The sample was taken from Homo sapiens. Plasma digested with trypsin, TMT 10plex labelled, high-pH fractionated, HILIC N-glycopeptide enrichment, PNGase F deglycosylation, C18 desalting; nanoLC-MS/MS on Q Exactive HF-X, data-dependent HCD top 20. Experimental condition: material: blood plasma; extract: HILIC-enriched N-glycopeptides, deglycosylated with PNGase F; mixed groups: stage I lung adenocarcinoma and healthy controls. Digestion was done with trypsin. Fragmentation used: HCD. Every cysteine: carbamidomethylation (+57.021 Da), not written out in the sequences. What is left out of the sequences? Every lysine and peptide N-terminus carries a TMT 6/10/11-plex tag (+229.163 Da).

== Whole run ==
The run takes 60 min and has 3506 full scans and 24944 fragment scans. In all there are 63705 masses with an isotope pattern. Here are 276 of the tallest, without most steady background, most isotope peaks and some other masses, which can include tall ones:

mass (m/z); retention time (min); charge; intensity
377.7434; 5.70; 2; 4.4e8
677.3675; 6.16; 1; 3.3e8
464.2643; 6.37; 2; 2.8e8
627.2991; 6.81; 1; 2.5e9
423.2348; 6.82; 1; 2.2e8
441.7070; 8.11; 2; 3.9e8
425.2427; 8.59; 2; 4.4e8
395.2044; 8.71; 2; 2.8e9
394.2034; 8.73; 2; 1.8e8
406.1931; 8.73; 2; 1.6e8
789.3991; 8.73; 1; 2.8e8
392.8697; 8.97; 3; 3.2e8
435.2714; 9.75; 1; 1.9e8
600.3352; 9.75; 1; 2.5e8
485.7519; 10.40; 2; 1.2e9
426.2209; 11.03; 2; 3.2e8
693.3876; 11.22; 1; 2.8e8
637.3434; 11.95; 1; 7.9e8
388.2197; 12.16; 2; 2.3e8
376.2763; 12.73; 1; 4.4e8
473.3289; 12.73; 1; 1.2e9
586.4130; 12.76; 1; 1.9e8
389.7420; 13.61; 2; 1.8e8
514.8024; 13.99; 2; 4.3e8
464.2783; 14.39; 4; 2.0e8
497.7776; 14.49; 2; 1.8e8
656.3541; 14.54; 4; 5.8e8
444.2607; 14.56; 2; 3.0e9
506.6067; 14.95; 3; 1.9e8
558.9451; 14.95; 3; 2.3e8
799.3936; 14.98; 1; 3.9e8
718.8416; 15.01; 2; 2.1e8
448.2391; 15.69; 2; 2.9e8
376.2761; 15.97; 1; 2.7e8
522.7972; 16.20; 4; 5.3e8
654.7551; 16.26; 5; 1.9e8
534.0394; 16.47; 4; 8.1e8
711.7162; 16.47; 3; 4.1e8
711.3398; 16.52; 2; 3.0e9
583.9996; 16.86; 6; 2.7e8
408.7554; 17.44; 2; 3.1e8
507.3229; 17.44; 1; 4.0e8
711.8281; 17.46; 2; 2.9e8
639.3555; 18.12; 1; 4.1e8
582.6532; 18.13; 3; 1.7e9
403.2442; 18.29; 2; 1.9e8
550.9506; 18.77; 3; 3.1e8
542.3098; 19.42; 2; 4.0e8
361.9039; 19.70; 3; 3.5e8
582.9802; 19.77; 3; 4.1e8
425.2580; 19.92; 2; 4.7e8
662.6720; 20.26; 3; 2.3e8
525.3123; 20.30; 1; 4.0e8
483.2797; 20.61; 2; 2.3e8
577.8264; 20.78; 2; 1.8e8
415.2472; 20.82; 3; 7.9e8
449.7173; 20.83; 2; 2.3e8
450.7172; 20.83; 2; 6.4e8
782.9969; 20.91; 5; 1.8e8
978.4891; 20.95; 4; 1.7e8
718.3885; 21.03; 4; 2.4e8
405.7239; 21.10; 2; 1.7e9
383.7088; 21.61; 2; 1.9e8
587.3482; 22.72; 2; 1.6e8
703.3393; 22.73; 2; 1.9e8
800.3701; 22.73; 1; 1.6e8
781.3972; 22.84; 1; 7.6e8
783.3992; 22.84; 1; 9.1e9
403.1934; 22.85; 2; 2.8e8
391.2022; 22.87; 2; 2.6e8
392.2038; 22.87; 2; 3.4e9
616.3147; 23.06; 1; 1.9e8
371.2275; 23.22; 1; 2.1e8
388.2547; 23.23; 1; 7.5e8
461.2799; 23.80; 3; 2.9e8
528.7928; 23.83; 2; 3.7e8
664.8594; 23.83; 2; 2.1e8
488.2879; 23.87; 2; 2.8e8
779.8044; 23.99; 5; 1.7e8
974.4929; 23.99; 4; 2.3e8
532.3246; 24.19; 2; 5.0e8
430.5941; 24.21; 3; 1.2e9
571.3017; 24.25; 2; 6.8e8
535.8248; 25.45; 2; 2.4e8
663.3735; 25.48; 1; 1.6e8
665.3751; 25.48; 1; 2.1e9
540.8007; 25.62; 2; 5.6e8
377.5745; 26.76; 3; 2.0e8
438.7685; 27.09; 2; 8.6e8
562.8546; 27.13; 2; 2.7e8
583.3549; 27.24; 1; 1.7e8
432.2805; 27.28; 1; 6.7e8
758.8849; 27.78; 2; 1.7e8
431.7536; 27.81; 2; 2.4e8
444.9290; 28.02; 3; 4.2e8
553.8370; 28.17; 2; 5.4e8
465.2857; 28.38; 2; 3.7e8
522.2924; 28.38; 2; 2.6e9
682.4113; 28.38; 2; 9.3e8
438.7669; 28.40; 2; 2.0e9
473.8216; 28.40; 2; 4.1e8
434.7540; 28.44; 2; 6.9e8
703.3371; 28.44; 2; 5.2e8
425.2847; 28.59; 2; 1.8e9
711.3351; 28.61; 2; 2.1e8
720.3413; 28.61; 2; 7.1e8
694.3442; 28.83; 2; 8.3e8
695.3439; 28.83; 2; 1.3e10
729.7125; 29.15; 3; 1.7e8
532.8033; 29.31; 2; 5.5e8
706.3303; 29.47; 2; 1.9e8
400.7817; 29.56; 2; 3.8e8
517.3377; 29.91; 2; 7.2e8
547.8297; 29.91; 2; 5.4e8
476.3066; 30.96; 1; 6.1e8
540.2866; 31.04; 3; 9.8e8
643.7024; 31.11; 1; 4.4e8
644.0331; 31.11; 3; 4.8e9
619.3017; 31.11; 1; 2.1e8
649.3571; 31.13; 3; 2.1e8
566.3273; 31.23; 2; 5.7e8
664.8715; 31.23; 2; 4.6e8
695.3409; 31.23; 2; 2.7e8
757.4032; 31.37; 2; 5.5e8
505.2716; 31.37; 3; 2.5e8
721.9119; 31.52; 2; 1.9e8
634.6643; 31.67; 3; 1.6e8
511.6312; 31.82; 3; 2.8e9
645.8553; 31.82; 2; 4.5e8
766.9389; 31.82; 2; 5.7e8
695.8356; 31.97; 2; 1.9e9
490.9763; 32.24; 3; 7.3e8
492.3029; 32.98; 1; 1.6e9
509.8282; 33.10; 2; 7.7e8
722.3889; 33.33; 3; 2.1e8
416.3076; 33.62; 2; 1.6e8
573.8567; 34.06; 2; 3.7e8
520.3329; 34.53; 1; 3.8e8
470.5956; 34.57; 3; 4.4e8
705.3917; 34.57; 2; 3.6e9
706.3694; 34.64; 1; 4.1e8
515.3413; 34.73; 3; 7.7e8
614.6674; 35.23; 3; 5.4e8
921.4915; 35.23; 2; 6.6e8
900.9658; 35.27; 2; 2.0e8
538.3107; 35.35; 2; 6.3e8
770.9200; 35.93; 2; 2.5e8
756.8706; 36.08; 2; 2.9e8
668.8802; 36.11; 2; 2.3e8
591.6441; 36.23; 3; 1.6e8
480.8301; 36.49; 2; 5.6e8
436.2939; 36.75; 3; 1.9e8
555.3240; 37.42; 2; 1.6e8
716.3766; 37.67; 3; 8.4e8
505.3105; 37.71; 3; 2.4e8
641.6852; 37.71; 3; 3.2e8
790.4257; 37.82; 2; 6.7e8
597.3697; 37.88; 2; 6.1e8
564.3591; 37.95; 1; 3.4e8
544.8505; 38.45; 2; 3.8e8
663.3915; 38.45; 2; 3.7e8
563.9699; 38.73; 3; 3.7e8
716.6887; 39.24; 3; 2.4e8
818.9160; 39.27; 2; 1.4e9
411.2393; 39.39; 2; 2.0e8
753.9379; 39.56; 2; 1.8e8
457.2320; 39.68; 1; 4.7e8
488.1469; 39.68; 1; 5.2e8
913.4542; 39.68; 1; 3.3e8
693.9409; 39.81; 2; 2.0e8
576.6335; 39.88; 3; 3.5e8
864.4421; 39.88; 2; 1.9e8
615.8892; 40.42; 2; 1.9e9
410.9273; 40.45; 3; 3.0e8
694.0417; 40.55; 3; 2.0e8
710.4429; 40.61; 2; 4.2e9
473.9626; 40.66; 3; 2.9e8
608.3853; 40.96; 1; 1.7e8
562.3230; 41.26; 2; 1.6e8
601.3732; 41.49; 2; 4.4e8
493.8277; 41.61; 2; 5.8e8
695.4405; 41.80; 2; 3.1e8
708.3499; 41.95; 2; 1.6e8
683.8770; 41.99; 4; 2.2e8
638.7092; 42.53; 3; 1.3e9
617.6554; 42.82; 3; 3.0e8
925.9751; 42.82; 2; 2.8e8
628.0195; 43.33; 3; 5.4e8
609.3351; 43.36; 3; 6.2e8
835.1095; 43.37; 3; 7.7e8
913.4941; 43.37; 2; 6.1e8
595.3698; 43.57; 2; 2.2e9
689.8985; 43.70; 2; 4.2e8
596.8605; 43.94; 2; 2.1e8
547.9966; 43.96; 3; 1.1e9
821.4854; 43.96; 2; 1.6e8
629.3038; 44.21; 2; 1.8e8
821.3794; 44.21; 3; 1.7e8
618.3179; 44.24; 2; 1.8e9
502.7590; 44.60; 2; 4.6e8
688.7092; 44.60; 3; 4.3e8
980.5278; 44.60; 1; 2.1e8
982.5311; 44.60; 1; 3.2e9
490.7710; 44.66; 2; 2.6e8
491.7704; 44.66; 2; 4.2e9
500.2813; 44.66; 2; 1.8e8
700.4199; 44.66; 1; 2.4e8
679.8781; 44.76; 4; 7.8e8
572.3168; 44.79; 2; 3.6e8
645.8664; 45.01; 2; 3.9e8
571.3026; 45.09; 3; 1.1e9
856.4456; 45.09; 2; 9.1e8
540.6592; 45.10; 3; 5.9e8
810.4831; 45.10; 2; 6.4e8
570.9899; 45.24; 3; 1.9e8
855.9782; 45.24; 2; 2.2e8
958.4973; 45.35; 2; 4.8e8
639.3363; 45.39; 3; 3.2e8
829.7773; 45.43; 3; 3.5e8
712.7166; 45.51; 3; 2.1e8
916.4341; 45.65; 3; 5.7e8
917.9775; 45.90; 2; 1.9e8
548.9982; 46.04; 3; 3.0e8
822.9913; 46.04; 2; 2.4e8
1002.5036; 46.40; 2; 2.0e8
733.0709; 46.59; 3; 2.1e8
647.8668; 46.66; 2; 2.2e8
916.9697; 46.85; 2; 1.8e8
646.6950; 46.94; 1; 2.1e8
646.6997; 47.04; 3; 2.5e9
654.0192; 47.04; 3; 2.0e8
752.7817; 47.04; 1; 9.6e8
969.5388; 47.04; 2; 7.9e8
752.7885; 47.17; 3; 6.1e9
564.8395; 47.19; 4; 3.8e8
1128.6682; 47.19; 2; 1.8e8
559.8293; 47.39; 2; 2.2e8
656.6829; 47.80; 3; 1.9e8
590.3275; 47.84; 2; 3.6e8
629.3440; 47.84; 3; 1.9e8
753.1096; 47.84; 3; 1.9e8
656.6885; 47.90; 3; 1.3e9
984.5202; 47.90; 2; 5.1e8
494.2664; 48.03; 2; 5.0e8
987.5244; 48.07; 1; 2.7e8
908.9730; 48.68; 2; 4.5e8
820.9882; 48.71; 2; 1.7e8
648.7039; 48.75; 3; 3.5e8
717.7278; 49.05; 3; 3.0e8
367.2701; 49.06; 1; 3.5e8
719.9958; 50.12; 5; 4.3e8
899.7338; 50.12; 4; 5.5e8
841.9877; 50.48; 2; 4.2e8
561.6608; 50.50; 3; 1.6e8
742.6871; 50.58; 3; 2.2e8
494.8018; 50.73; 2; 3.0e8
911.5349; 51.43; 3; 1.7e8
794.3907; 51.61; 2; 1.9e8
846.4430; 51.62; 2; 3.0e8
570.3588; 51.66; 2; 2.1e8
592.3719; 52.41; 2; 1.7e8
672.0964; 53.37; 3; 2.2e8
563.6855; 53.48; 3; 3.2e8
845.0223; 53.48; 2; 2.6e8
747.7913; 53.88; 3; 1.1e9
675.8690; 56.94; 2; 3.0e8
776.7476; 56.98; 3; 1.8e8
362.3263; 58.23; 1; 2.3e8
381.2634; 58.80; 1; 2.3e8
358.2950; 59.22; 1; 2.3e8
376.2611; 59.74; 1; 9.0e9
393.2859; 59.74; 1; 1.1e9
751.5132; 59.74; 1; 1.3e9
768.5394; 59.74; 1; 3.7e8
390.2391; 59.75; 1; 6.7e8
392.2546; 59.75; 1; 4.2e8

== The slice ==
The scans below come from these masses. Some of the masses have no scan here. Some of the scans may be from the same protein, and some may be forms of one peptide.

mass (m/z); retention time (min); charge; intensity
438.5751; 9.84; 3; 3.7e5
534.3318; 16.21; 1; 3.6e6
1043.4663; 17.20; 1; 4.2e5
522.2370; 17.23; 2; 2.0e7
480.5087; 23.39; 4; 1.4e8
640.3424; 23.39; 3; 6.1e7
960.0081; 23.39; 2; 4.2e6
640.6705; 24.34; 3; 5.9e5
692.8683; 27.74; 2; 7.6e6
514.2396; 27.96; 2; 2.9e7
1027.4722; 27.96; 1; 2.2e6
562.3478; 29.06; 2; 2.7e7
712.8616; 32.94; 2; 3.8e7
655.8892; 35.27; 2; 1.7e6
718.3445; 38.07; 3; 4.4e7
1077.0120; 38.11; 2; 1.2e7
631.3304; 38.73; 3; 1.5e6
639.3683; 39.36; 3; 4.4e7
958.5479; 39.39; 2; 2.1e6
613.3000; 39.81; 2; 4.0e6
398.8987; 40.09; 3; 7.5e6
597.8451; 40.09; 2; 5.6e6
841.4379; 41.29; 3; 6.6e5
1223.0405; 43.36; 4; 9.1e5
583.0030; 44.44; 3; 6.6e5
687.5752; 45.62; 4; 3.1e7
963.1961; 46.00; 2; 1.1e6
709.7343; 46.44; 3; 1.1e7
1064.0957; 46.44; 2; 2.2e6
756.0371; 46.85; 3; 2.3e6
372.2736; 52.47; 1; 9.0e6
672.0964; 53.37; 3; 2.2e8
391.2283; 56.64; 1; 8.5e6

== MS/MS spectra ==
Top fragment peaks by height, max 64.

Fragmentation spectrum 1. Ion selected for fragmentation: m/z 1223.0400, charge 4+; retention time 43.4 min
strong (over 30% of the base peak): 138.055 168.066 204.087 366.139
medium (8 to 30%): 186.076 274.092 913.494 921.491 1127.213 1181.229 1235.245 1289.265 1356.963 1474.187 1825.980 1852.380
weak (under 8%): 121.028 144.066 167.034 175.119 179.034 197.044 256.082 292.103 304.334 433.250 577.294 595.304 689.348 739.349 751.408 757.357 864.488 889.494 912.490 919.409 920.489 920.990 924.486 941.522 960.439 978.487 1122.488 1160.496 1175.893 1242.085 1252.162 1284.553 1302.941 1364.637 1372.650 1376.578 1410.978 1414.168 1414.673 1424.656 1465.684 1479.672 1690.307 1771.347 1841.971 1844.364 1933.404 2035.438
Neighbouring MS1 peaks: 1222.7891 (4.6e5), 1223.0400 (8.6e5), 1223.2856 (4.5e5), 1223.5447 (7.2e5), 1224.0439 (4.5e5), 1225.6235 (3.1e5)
Top hit: QQQHLFGSNVTDCSGNFCLFR with an N-glycan of about 2143 Da, composition not settled, taking the precursor as the M+2 isotope peak [90%]
Identified fragments: 175.119 -> y1 | 595.304 -> y4 | 1160.496 -> y9 | 1376.578 -> y11 | 751.408 -> b4 | 864.488 -> b5 | 577.294 -> y4-H2O | 138.055 -> HexNAc fragment oxonium | 144.066 -> HexNAc fragment oxonium | 168.066 -> HexNAc-2H2O oxonium | 186.076 -> HexNAc-H2O oxonium | 204.087 -> HexNAc oxonium | 366.139 -> HexHexNAc oxonium | 1372.650 -> Y0²⁺ | 1474.187 -> Y1²⁺

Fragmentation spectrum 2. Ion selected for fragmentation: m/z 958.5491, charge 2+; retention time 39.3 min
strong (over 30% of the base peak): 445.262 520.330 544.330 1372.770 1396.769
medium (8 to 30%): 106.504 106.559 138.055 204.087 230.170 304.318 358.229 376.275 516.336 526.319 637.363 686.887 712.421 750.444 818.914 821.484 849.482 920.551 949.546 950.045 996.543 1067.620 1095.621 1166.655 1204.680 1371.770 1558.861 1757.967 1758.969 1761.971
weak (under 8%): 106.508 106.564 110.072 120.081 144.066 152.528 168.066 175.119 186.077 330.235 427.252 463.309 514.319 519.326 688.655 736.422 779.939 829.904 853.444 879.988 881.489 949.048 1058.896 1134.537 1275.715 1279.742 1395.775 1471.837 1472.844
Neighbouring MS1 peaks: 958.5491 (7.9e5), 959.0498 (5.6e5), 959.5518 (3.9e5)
Top hit: QSVPAHFVALN(+0.98)GSK isolated at M+2 [90%]
Identified fragments: 376.275 -> y1 | 463.309 -> y2 | 520.330 -> y3 | 637.363 -> y10²⁺ | 358.229 -> b1 | 445.262 -> b2 | 544.330 -> b3 | 712.421 -> b5 | 849.482 -> b6 | 996.543 -> b7 | 1095.621 -> b8 | 1166.655 -> b9 | 1279.742 -> b10 | 427.252 -> b2-H2O | 526.319 -> b3-H2O | 330.235 -> a1 | 516.336 -> a3 | 821.484 -> a6 | 1067.620 -> a8 | 110.072 -> immonium H | 120.081 -> immonium F | 230.170 -> tag ion

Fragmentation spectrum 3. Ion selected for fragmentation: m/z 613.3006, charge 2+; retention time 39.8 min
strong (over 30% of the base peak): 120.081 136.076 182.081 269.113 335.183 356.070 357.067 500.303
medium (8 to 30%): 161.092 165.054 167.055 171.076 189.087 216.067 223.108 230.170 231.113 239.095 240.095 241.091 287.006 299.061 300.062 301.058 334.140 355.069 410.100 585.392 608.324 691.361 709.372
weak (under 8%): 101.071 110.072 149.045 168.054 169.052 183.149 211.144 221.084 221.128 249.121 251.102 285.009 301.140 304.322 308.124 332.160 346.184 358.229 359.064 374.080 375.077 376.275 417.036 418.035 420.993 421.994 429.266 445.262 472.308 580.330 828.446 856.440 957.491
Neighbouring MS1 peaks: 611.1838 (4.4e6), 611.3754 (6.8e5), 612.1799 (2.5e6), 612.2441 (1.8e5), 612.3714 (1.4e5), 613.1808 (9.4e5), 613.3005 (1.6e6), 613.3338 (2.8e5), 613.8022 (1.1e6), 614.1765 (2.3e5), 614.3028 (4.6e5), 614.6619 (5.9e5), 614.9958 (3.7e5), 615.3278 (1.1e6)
Top hit: ASGYTFTSY [99%]
Identified fragments: 182.081 -> y1 | 269.113 -> y2 | 445.262 -> b3 | 608.324 -> b4 | 709.372 -> b5 | 856.440 -> b6 | 957.491 -> b7 | 251.102 -> y2-H2O | 691.361 -> b5-H2O | 580.330 -> a4 | 828.446 -> a6 | 308.124 -> SGY internal | 120.081 -> immonium F | 136.076 -> immonium Y | 230.170 -> tag ion

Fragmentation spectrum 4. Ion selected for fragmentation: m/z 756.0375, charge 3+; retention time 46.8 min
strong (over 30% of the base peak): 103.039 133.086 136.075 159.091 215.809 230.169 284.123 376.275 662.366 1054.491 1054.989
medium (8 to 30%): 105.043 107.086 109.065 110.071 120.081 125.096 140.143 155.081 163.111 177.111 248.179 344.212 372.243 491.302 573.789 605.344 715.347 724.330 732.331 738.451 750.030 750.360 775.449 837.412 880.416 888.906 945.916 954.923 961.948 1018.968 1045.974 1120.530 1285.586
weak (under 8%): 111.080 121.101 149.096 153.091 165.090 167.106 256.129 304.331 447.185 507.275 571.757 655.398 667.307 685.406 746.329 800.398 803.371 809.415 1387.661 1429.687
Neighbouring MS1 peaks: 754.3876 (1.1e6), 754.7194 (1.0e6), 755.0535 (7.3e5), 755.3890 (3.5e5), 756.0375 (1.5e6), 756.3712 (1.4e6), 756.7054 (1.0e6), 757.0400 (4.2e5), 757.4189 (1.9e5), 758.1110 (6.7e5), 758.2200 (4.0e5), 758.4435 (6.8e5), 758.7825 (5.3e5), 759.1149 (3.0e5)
Top hit: no confident match

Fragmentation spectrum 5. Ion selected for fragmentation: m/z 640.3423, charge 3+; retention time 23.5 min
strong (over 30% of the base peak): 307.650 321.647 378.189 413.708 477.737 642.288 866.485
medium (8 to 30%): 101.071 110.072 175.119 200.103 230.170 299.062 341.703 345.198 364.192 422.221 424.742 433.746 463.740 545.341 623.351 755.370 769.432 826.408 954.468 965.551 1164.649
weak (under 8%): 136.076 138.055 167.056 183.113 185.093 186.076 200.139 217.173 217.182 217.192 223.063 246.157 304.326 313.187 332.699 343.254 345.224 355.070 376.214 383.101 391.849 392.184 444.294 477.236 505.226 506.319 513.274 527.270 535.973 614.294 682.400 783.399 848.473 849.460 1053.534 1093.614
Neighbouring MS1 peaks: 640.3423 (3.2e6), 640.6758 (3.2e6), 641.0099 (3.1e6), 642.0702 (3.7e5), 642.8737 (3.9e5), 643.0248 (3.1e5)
Top hit: DCHLAQVPSHTVVAR [99%]
Identified fragments: 175.119 -> y1 | 246.157 -> y2 | 345.224 -> y3 | 444.294 -> y4 | 545.341 -> y5 | 682.400 -> y6 | 341.703 -> y6²⁺ | 769.432 -> y7 | 866.485 -> y8 | 433.746 -> y8²⁺ | 965.551 -> y9 | 1093.614 -> y10 | 1164.649 -> y11 | 345.198 -> b1 | 505.226 -> b2 | 642.288 -> b3 | 321.647 -> b3²⁺ | 755.370 -> b4 | 378.189 -> b4²⁺ | 826.408 -> b5 | 413.708 -> b5²⁺ | 954.468 -> b6 | 477.737 -> b6²⁺ | 1053.534 -> b7 | 527.270 -> b7²⁺ | 332.699 -> y6-H2O²⁺ | 376.214 -> y7-H2O²⁺ | 848.473 -> y8-H2O | 849.460 -> y8-NH3 | 424.742 -> y8-H2O²⁺ | 477.236 -> a2 | 614.294 -> a3 | 185.093 -> PS internal | 200.103 -> AQ internal | 313.187 -> LAQ internal | 101.071 -> immonium Q | 110.072 -> immonium H | 230.170 -> tag ion

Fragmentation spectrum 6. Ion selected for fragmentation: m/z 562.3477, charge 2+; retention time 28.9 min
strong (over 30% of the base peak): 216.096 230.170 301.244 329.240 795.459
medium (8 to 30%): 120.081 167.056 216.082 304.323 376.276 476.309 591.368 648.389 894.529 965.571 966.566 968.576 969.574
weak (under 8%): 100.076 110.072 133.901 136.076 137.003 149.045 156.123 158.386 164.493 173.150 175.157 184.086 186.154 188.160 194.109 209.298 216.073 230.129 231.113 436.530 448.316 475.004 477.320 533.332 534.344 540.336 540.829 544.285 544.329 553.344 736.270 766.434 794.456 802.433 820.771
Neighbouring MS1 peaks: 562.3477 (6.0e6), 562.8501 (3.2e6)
Top hit: VFGGGTK [99%]
Identified fragments: 376.276 -> y1 | 477.320 -> y2 | 534.344 -> y3 | 591.368 -> y4 | 648.389 -> y5 | 795.459 -> y6 | 329.240 -> b1 | 476.309 -> b2 | 533.332 -> b3 | 301.244 -> a1 | 448.316 -> a2 | 553.344 -> parent-H2O²⁺ | 120.081 -> immonium F | 230.170 -> tag ion

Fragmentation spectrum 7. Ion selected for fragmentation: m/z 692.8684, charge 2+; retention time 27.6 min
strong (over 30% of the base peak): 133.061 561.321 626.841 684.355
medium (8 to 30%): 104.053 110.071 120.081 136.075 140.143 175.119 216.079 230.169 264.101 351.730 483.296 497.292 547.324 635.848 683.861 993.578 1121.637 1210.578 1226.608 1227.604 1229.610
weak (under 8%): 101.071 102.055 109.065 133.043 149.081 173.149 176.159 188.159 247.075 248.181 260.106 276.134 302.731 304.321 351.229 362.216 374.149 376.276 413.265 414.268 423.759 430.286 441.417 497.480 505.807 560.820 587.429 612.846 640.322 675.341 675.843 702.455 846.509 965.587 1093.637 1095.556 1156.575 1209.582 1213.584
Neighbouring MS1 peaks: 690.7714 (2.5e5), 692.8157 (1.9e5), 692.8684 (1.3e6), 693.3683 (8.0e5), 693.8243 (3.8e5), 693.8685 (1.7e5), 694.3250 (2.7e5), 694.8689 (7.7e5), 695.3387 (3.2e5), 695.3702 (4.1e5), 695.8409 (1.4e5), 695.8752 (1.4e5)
Top hit: KDSGFQMN [98%]
Identified fragments: 133.061 -> y1 | 264.101 -> y2 | 587.429 -> b1 | 702.455 -> b2 | 846.509 -> b4 | 423.759 -> b4²⁺ | 993.578 -> b5 | 497.292 -> b5²⁺ | 1121.637 -> b6 | 561.321 -> b6²⁺ | 626.841 -> b7²⁺ | 247.075 -> y2-NH3 | 374.149 -> y3-H2O | 965.587 -> a5 | 1093.637 -> a6 | 683.861 -> parent-H2O²⁺ | 684.355 -> parent-NH3²⁺ | 260.106 -> QM internal | 276.134 -> FQ internal | 101.071 -> immonium Q | 104.053 -> immonium M | 120.081 -> immonium F | 230.169 -> tag ion

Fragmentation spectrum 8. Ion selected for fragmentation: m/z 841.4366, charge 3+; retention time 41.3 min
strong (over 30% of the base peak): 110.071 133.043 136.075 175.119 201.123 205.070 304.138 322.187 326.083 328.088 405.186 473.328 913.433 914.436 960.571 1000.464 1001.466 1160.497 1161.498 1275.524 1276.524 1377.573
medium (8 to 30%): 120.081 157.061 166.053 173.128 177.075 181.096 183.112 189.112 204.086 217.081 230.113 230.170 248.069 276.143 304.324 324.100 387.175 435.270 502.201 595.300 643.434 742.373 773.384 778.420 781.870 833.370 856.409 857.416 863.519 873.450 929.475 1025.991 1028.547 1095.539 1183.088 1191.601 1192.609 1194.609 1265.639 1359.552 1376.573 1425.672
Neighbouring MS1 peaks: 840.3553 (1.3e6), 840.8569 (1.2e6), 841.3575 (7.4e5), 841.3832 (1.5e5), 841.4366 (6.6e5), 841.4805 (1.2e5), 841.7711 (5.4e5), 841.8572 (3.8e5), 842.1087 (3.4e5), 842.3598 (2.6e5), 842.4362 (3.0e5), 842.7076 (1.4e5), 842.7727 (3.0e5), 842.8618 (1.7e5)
Top hit: FVQGN(+0.98)STEVACHPGYGLPK isolated at M+2 [50%] or FVQ(+0.98)GNSTEVACHPGYGLPK isolated at M+2 [5%]
Identified fragments (first sequence): 473.328 -> y2 | 643.434 -> y4 | 863.519 -> y6 | 960.571 -> y7 | 1192.609 -> b9 | 110.071 -> immonium H | 120.081 -> immonium F | 133.043 -> immonium C(cam) | 136.075 -> immonium Y | 230.170 -> tag ion

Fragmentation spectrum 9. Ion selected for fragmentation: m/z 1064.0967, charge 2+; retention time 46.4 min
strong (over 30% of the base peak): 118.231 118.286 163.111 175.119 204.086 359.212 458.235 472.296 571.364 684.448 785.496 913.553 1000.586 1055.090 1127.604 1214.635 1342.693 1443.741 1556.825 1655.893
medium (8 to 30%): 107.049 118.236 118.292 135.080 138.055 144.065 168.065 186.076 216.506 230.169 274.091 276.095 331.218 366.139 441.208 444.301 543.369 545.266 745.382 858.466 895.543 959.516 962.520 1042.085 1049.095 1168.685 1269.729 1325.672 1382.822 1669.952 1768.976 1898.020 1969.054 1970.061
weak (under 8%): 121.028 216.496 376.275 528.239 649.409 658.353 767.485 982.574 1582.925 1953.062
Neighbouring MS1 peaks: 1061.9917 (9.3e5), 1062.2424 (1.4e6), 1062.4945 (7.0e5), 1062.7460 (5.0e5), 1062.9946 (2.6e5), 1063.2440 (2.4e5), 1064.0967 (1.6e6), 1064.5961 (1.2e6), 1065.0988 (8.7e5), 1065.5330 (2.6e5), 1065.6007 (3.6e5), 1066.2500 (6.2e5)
Top hit: EIVLTQSPATLSLSPGER [99%]
Identified fragments: 175.119 -> y1 | 458.235 -> y4 | 545.266 -> y5 | 658.353 -> y6 | 745.382 -> y7 | 858.466 -> y8 | 959.516 -> y9 | 1127.604 -> y11 | 1214.635 -> y12 | 1342.693 -> y13 | 1443.741 -> y14 | 1556.825 -> y15 | 1655.893 -> y16 | 1768.976 -> y17 | 359.212 -> b1 | 472.296 -> b2 | 571.364 -> b3 | 684.448 -> b4 | 785.496 -> b5 | 913.553 -> b6 | 1000.586 -> b7 | 1168.685 -> b9 | 1269.729 -> b10 | 1582.925 -> b13 | 1669.952 -> b14 | 1953.062 -> b17 | 441.208 -> y4-NH3 | 528.239 -> y5-NH3 | 1325.672 -> y13-NH3 | 767.485 -> b5-H2O | 895.543 -> b6-H2O | 982.574 -> b7-H2O | 331.218 -> a1 | 444.301 -> a2 | 543.369 -> a3 | 1055.090 -> parent-H2O²⁺ | 230.169 -> tag ion

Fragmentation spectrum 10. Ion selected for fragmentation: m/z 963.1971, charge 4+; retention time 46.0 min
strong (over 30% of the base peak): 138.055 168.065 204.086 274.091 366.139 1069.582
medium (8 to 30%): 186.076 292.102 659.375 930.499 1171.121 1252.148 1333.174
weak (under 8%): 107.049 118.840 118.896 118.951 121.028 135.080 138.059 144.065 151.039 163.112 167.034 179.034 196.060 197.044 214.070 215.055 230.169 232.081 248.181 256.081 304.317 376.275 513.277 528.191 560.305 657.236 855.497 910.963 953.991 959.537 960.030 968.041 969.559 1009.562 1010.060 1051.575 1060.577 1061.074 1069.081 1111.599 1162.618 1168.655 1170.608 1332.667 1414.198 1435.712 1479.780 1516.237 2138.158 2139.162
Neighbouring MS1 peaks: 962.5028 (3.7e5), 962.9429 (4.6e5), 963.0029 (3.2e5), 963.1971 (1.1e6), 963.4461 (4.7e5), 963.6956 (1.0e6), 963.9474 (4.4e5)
Top hit: CGLVPVLAENYN(+1913.68)K isolated at M+1 [90%]
Identified fragments: 376.275 -> y1 | 560.305 -> b3 | 659.375 -> b4 | 855.497 -> b6 | 1168.655 -> b9 | 1162.618 -> y8-NH3 | 138.055 -> HexNAc fragment oxonium | 144.065 -> HexNAc fragment oxonium | 168.065 -> HexNAc-2H2O oxonium | 186.076 -> HexNAc-H2O oxonium | 204.086 -> HexNAc oxonium | 274.091 -> NeuAc-H2O oxonium | 292.102 -> NeuAc oxonium | 366.139 -> HexHexNAc oxonium | 528.191 -> Hex2HexNAc oxonium | 657.236 -> HexHexNAcNeuAc oxonium | 968.041 -> Y0²⁺ | 1069.582 -> Y1²⁺ | 1171.121 -> Y2²⁺ | 1252.148 -> Y3²⁺ | 1333.174 -> Y4²⁺ | 1414.198 -> Y5²⁺ | 2138.158 -> Y1 | 230.169 -> tag ion | 2139.162 -> Y1+i

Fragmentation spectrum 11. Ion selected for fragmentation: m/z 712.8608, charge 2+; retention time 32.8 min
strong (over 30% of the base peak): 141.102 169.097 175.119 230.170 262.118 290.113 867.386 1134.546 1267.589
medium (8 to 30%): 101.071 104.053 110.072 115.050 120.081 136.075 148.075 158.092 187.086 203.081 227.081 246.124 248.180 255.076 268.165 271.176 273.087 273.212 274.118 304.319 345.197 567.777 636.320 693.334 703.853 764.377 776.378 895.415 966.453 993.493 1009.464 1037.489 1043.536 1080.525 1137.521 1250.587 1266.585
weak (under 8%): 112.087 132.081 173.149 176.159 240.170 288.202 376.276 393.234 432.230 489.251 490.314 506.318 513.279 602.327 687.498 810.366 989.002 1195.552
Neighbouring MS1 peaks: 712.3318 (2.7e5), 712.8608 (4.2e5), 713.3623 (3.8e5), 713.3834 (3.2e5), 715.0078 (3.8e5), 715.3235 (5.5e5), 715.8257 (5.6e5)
Top hit: DSGFQMNQLR [99%]
Identified fragments: 175.119 -> y1 | 288.202 -> y2 | 993.493 -> y8 | 1080.525 -> y9 | 345.197 -> b1 | 432.230 -> b2 | 489.251 -> b3 | 636.320 -> b4 | 764.377 -> b5 | 895.415 -> b6 | 1009.464 -> b7 | 1137.521 -> b8 | 1250.587 -> b9 | 158.092 -> y1-NH3 | 271.176 -> y2-NH3 | 513.279 -> y4-NH3 | 703.853 -> parent-H2O²⁺ | 101.071 -> immonium Q | 104.053 -> immonium M | 112.087 -> immonium R-NH3 | 120.081 -> immonium F | 230.170 -> tag ion

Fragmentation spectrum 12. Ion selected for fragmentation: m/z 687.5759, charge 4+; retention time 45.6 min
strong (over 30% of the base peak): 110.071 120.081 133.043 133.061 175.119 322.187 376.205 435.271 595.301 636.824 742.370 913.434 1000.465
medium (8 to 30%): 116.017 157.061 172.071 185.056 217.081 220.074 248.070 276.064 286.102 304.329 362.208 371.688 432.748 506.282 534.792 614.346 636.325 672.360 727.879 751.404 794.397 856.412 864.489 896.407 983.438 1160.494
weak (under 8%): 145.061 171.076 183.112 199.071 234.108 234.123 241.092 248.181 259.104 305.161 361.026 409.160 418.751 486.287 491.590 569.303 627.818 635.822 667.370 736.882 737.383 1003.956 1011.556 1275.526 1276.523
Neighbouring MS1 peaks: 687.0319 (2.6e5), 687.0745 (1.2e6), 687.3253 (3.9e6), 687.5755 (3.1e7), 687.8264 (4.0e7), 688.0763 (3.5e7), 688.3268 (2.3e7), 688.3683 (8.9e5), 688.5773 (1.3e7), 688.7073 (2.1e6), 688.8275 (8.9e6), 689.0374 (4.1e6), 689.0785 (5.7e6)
Top hit: QQQHLFGSN(+0.98)VTDCSGNFCLFR isolated at M+2 [80%] or QQQHLFGSNVTDCSGNFCLFR isolated at M+3 [10%]
Identified fragments (first sequence): 175.119 -> y1 | 322.187 -> y2 | 435.271 -> y3 | 595.301 -> y4 | 742.370 -> y5 | 371.688 -> y5²⁺ | 856.412 -> y6 | 913.434 -> y7 | 1000.465 -> y8 | 1160.494 -> y9 | 1275.526 -> y10 | 486.287 -> b2 | 614.346 -> b3 | 751.404 -> b4 | 376.205 -> b4²⁺ | 864.489 -> b5 | 432.748 -> b5²⁺ | 1011.556 -> b6 | 506.282 -> b6²⁺ | 534.792 -> b7²⁺ | 635.822 -> b9²⁺ | 305.161 -> y2-NH3 | 896.407 -> y7-NH3 | 983.438 -> y8-NH3 | 569.303 -> b8-H2O²⁺ | 145.061 -> GS internal | 172.071 -> GN internal | 199.071 -> TD-H2O internal | 217.081 -> TD internal | 220.074 -> CS-CO internal | 241.092 -> SGN-H2O internal | 248.070 -> CS internal | 259.104 -> SGN internal | 276.064 -> DC internal | 110.071 -> immonium H | 120.081 -> immonium F | 133.043 -> immonium C(cam) | 636.325 -> b9²⁺+i | 636.824 -> b9²⁺+2i | 1276.523 -> y10+i

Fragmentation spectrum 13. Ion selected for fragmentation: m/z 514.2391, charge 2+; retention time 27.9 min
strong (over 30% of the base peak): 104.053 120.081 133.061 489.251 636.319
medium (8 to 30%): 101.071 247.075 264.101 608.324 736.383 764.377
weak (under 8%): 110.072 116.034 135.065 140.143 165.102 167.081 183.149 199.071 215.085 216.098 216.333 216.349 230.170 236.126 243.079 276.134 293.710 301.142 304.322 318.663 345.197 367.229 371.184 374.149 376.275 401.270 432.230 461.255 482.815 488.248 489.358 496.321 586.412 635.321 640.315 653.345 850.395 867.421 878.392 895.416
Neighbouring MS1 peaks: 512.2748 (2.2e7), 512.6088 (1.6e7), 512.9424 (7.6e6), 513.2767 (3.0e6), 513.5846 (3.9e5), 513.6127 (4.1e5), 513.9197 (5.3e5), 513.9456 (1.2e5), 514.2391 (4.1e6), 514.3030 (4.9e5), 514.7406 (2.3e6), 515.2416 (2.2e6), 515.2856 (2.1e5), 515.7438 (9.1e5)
Against scan 7, the neutral mass is about 357.26 Da lighter. Shared peaks include that scan's y1 and y2. Moved by the same mass: that scan's b2 to 345.197 (b1 here), b4 to 489.251 (b3 here), b5 to 636.319 (b4 here), b6 to 764.377 (b5 here).
Top hit: DSGFQMN [98%]
Identified fragments: 133.061 -> y1 | 264.101 -> y2 | 345.197 -> b1 | 432.230 -> b2 | 489.251 -> b3 | 636.319 -> b4 | 764.377 -> b5 | 895.416 -> b6 | 116.034 -> y1-NH3 | 247.075 -> y2-NH3 | 374.149 -> y3-H2O | 878.392 -> b6-NH3 | 461.255 -> a3 | 608.324 -> a4 | 736.383 -> a5 | 867.421 -> a6 | 276.134 -> FQ internal | 101.071 -> immonium Q | 104.053 -> immonium M | 120.081 -> immonium F | 230.170 -> tag ion

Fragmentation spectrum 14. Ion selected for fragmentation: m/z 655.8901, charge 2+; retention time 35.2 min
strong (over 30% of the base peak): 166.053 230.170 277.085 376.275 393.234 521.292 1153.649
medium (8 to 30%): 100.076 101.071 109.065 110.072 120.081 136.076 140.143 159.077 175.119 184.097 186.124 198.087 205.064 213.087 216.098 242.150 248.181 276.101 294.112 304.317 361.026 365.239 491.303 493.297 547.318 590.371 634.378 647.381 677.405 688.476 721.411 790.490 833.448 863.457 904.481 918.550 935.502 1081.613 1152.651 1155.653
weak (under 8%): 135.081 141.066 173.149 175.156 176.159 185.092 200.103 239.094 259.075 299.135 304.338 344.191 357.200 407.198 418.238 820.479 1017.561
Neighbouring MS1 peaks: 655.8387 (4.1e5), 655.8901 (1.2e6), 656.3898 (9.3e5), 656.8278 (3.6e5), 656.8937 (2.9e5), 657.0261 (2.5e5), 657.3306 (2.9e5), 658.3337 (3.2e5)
Top hit: YQISVN(+0.98)K [99%]
Identified fragments: 376.275 -> y1 | 491.303 -> y2 | 590.371 -> y3 | 677.405 -> y4 | 790.490 -> y5 | 918.550 -> y6 | 393.234 -> b1 | 521.292 -> b2 | 634.378 -> b3 | 721.411 -> b4 | 820.479 -> b5 | 935.502 -> b6 | 365.239 -> a1 | 493.297 -> a2 | 647.381 -> parent-NH3²⁺ | 101.071 -> immonium Q | 136.076 -> immonium Y | 230.170 -> tag ion

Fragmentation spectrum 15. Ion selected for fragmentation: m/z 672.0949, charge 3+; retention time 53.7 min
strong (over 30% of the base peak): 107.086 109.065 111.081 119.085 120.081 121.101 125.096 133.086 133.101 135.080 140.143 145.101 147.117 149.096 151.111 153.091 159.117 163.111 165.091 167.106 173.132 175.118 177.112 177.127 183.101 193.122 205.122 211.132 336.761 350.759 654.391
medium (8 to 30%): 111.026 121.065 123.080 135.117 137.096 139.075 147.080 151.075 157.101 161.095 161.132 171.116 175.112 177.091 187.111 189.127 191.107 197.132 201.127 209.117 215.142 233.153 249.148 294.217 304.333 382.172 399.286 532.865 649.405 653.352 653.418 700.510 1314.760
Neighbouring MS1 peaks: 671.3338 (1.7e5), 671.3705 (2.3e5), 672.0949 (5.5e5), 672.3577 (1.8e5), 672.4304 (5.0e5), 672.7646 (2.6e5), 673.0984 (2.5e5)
Top hit: KLPPGLLAN(+0.98)FTLLR isolated at M+2 [30%]
Identified fragments: 175.118 -> y1 | 649.405 -> y5 | 294.217 -> b1²⁺ | 700.510 -> b2 | 350.759 -> b2²⁺ | 399.286 -> b3²⁺ | 532.865 -> b6²⁺ | 120.081 -> immonium F

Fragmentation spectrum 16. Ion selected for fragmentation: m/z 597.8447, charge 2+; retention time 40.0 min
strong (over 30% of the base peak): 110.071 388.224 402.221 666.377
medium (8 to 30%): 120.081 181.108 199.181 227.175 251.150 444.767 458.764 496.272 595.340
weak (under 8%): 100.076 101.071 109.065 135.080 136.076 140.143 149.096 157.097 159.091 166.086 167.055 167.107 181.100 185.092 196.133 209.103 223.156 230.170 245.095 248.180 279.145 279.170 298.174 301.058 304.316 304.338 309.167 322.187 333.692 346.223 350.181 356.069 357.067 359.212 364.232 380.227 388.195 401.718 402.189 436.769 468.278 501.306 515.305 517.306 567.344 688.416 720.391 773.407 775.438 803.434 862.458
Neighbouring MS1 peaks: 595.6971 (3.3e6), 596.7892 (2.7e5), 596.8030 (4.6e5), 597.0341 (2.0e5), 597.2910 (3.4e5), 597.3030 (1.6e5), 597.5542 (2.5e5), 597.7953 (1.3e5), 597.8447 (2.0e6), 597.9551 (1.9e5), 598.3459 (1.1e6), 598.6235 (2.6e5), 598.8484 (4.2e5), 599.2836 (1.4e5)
Top hit: EHVAHLLF [98%]
Identified fragments: 166.086 -> y1 | 279.170 -> y2 | 359.212 -> b1 | 496.272 -> b2 | 595.340 -> b3 | 666.377 -> b4 | 333.692 -> b4²⁺ | 803.434 -> b5 | 402.221 -> b5²⁺ | 458.764 -> b6²⁺ | 515.305 -> b7²⁺ | 468.278 -> a2 | 567.344 -> a3 | 775.438 -> a5 | 181.108 -> AH-CO internal | 199.181 -> LL-CO internal | 209.103 -> AH internal | 223.156 -> HL-CO internal | 227.175 -> LL internal | 251.150 -> HL internal | 322.187 -> AHL internal | 364.232 -> HLL internal | 110.071 -> immonium H | 120.081 -> immonium F | 230.170 -> tag ion

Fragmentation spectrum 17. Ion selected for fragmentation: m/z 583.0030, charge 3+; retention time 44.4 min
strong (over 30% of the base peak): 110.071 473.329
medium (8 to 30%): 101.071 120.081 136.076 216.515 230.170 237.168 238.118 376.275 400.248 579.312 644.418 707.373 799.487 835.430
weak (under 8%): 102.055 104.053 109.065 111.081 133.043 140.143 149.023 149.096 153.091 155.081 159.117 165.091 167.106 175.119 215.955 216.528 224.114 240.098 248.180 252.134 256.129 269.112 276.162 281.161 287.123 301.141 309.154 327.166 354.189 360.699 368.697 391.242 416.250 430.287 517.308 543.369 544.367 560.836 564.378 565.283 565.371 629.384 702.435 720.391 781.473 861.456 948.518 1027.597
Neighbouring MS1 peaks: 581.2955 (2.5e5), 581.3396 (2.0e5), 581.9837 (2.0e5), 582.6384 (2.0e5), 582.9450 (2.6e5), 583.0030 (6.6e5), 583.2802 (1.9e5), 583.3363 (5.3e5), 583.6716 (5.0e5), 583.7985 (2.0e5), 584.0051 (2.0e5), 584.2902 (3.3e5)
Top hit: WYQQLPGTAPK [99%]
Identified fragments: 376.275 -> y1 | 473.329 -> y2 | 237.168 -> y2²⁺ | 544.367 -> y3 | 702.435 -> y5 | 799.487 -> y6 | 400.248 -> y6²⁺ | 416.250 -> b1 | 579.312 -> b2 | 707.373 -> b3 | 835.430 -> b4 | 948.518 -> b5 | 781.473 -> y6-H2O | 391.242 -> y6-H2O²⁺ | 238.118 -> PGT-H2O internal | 256.129 -> PGT internal | 327.166 -> PGTA internal | 101.071 -> immonium Q | 136.076 -> immonium Y | 230.170 -> tag ion

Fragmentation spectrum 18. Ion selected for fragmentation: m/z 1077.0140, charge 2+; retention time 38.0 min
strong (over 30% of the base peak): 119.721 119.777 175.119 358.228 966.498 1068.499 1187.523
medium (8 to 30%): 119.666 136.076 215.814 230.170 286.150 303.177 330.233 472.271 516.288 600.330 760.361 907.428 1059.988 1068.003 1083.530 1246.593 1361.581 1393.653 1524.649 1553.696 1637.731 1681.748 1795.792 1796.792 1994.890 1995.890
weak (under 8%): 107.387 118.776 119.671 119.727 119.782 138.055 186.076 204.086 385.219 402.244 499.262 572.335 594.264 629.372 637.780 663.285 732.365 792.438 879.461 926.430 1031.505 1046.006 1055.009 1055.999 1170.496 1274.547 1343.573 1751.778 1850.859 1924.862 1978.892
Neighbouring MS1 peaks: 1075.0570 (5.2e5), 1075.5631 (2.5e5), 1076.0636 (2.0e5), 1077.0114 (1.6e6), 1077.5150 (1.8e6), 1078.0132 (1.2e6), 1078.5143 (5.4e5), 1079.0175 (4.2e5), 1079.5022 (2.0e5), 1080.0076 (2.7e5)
Top hit: QNQCFYN(+0.98)SSYLNVQR isolated at M+2 [85%]
Identified fragments: 175.119 -> y1 | 303.177 -> y2 | 402.244 -> y3 | 516.288 -> y4 | 629.372 -> y5 | 792.438 -> y6 | 879.461 -> y7 | 966.498 -> y8 | 358.228 -> b1 | 472.271 -> b2 | 600.330 -> b3 | 760.361 -> b4 | 907.428 -> b5 | 286.150 -> y2-NH3 | 385.219 -> y3-NH3 | 499.262 -> y4-NH3 | 330.233 -> a1 | 572.335 -> a3 | 732.365 -> a4 | 136.076 -> immonium Y | 230.170 -> tag ion

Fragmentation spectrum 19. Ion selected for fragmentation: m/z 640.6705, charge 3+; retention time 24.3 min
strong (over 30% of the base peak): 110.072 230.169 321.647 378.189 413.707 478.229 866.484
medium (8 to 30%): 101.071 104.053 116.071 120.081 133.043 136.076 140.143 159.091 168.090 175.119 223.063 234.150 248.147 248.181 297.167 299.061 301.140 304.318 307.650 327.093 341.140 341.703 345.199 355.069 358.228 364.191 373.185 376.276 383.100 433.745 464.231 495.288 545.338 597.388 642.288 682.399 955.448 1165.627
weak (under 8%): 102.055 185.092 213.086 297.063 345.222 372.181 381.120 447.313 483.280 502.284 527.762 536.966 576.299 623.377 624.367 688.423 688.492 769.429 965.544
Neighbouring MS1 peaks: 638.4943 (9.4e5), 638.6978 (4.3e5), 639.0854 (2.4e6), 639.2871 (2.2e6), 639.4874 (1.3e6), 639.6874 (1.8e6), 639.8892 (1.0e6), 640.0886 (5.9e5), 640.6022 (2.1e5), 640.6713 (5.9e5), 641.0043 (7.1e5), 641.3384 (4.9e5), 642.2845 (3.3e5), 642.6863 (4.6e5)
Compared with scan 5, this peptide measures about 0.98 Da heavier. The peaks in common include scan 5's y3, y5, y6, y6²⁺, y7, y8, y8²⁺ and y9. Shifted by that mass, divided by the ion's charge: that scan's b6 to 955.448, b6²⁺ to 478.229, b7²⁺ to 527.762, y11 to 1165.627.
Top hit: DCHLAQ(+0.98)VPSHTVVAR [99%]
Identified fragments: 175.119 -> y1 | 345.222 -> y3 | 545.338 -> y5 | 682.399 -> y6 | 341.703 -> y6²⁺ | 769.429 -> y7 | 866.484 -> y8 | 433.745 -> y8²⁺ | 965.544 -> y9 | 483.280 -> y9²⁺ | 1165.627 -> y11 | 345.199 -> b1 | 642.288 -> b3 | 321.647 -> b3²⁺ | 378.189 -> b4²⁺ | 413.707 -> b5²⁺ | 955.448 -> b6 | 478.229 -> b6²⁺ | 527.762 -> b7²⁺ | 185.092 -> PS internal | 110.072 -> immonium H | 133.043 -> immonium C(cam) | 230.169 -> tag ion

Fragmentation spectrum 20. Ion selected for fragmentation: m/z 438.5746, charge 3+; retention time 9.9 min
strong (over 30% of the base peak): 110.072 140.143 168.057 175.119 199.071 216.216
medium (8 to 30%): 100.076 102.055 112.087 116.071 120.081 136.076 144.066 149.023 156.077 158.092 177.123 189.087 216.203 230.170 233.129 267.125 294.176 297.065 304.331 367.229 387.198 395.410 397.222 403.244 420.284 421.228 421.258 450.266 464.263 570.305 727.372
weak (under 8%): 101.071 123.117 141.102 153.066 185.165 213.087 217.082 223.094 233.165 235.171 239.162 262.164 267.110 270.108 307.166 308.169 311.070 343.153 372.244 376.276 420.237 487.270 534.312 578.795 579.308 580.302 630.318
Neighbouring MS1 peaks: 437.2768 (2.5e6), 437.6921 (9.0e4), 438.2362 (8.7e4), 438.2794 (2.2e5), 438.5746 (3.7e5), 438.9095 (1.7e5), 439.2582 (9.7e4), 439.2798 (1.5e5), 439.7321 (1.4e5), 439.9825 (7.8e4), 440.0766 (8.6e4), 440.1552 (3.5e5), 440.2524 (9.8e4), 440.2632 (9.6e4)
Top hit: SNRPSGVPDR [45%]
Identified fragments: 175.119 -> y1 | 387.198 -> y3 | 630.318 -> y6 | 727.372 -> y7 | 294.176 -> b3²⁺ | 464.263 -> b7²⁺ | 570.305 -> b9²⁺ | 158.092 -> y1-NH3 | 112.087 -> immonium R-NH3 | 230.170 -> tag ion

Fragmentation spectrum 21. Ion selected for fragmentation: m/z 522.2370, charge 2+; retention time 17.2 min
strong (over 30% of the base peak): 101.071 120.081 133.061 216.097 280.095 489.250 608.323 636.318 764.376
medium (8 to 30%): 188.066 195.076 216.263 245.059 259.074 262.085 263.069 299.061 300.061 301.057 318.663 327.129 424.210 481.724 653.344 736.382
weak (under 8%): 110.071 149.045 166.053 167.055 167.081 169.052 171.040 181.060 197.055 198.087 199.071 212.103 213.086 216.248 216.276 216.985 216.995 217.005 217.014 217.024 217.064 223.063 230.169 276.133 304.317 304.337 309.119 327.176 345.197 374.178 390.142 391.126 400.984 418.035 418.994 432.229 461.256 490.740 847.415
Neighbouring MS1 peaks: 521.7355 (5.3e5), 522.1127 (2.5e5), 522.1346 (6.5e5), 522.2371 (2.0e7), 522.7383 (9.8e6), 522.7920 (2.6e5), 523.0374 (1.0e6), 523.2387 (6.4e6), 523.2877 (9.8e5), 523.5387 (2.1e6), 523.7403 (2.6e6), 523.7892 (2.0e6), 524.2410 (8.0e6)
Relative to scan 13, the neutral mass is about 16.00 Da heavier. Recurring here: that scan's b1, b2, b3, b4, b5 and y1. Shifted by that mass: that scan's y2 to 280.095.
Top hit: DSGFQM(+15.99)N [99%]
Identified fragments: 133.061 -> y1 | 280.095 -> y2 | 345.197 -> b1 | 432.229 -> b2 | 489.250 -> b3 | 636.318 -> b4 | 764.376 -> b5 | 216.097 -> y2-CH4SO | 262.085 -> y2-H2O | 263.069 -> y2-NH3 | 390.142 -> y3-H2O | 391.126 -> y3-NH3 | 847.415 -> b6-CH4SO | 461.256 -> a3 | 608.323 -> a4 | 736.382 -> a5 | 276.133 -> FQ internal | 101.071 -> immonium Q | 120.081 -> immonium F | 230.169 -> tag ion

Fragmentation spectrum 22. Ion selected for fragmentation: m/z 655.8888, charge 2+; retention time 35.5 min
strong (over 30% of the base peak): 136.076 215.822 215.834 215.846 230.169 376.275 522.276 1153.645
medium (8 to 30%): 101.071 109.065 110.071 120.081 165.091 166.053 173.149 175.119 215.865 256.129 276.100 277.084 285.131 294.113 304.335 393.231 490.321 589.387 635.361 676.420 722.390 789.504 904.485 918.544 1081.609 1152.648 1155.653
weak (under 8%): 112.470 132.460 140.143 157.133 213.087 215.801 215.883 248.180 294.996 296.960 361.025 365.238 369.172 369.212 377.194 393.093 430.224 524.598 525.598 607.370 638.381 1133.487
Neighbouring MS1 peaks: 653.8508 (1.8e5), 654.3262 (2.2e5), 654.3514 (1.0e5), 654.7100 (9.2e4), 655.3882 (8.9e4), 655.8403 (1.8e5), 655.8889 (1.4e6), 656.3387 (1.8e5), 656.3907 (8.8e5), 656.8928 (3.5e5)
The same precursor as scan 14 and at about the same time. A modification may sit on another residue here, which would move the fragments between the two sites. Recurring here: scan 14's b1, y1 and y6.
Top hit: YQ(+0.98)ISVNK [99%]
Identified fragments: 376.275 -> y1 | 490.321 -> y2 | 589.387 -> y3 | 676.420 -> y4 | 789.504 -> y5 | 918.544 -> y6 | 393.231 -> b1 | 522.276 -> b2 | 635.361 -> b3 | 722.390 -> b4 | 365.238 -> a1 | 607.370 -> a3 | 136.076 -> immonium Y | 230.169 -> tag ion

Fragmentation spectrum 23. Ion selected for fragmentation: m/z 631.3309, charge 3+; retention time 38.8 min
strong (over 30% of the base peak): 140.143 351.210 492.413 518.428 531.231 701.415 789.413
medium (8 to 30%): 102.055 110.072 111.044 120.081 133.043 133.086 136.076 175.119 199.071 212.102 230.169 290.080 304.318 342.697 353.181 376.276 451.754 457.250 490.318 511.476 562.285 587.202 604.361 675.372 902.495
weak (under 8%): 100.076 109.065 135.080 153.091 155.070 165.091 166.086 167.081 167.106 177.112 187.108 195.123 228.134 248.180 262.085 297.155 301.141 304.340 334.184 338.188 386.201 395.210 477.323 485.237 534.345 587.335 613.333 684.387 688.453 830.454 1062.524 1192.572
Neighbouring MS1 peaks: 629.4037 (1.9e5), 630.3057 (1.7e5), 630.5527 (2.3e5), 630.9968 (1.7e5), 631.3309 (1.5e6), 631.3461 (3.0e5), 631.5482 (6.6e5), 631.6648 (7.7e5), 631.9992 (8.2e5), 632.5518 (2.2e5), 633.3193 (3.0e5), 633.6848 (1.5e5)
Top hit: MGSGLNLCEPNNK [99%]
Identified fragments: 376.276 -> y1 | 490.318 -> y2 | 604.361 -> y3 | 701.415 -> y4 | 351.210 -> y4²⁺ | 830.454 -> y5 | 562.285 -> b4 | 675.372 -> b5 | 789.413 -> b6 | 902.495 -> b7 | 1062.524 -> b8 | 587.335 -> y3-NH3 | 684.387 -> y4-NH3 | 342.697 -> y4-NH3²⁺ | 102.055 -> immonium E | 133.043 -> immonium C(cam) | 230.169 -> tag ion

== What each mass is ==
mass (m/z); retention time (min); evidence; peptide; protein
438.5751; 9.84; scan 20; SNRPSGVPDR (only a guess); IGLV1-40 (or a close relative), if the peptide is right
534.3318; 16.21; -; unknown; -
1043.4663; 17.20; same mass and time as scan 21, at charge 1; DSGFQM(+15.99)N; TF
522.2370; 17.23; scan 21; DSGFQM(+15.99)N; TF
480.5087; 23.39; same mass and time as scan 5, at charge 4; DCHLAQVPSHTVVAR; TF
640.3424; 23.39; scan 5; DCHLAQVPSHTVVAR; TF
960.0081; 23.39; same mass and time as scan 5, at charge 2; DCHLAQVPSHTVVAR; TF
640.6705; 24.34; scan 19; DCHLAQ(+0.98)VPSHTVVAR; TF
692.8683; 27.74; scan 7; KDSGFQMN; TF
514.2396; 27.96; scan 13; DSGFQMN; TF
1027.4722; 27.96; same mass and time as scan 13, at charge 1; DSGFQMN; TF
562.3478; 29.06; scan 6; VFGGGTK; -
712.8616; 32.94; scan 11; DSGFQMNQLR; TF
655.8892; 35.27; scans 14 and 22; YQISVN(+0.98)K; FGB
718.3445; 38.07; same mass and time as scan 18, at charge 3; QNQCFYN(+0.98)SSYLNVQR isolated at M+2; ORM2
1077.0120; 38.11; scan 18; QNQCFYN(+0.98)SSYLNVQR isolated at M+2; ORM2
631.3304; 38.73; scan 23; MGSGLNLCEPNNK; TF
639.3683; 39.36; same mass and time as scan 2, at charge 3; QSVPAHFVALN(+0.98)GSK isolated at M+2; C2
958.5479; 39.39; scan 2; QSVPAHFVALN(+0.98)GSK isolated at M+2; C2
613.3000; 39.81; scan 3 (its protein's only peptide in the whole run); ASGYTFTSY; IGHV7-4-1 (or a close relative) (rests on one peptide)
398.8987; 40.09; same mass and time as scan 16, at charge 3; EHVAHLLF; ORM2
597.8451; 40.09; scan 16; EHVAHLLF; ORM2
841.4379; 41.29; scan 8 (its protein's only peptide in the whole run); FVQGN(+0.98)STEVACHPGYGLPK isolated at M+2 (uncertain); CFHR3, if the peptide is right (rests on one peptide)
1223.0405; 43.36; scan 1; QQQHLFGSNVTDCSGNFCLFR with an N-glycan of about 2143 Da, composition not settled, taking the precursor as the M+2 isotope peak; TF
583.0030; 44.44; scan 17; WYQQLPGTAPK; IGLV1-40 (or a close relative)
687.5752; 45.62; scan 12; QQQHLFGSN(+0.98)VTDCSGNFCLFR isolated at M+2 (uncertain); TF
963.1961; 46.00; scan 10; CGLVPVLAENYN(+1913.68)K isolated at M+1; TF
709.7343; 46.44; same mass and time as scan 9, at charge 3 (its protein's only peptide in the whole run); EIVLTQSPATLSLSPGER; IGKV3D-20 (or a close relative) (rests on one peptide)
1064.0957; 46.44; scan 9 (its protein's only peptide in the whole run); EIVLTQSPATLSLSPGER; IGKV3D-20 (or a close relative) (rests on one peptide)
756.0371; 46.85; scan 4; unknown; -
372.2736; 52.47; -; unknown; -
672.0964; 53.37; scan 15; KLPPGLLAN(+0.98)FTLLR isolated at M+2 (only a guess); LRG1, if the peptide is right
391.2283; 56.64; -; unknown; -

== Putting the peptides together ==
- Scans 1, 5, 7, 10, 11, 12, 13, 19, 21 and 23: 7 peptides of Serotransferrin (TF, P02787). These scans cover residues 122-132, 259-273, 421-433, 518-530 and 622-642 of its 698 residues.
- Scans 16 and 18: 2 peptides of Alpha-1-acid glycoprotein 2 (ORM2, P19652). These scans cover residues 87-101 and 114-121 of its 201 residues.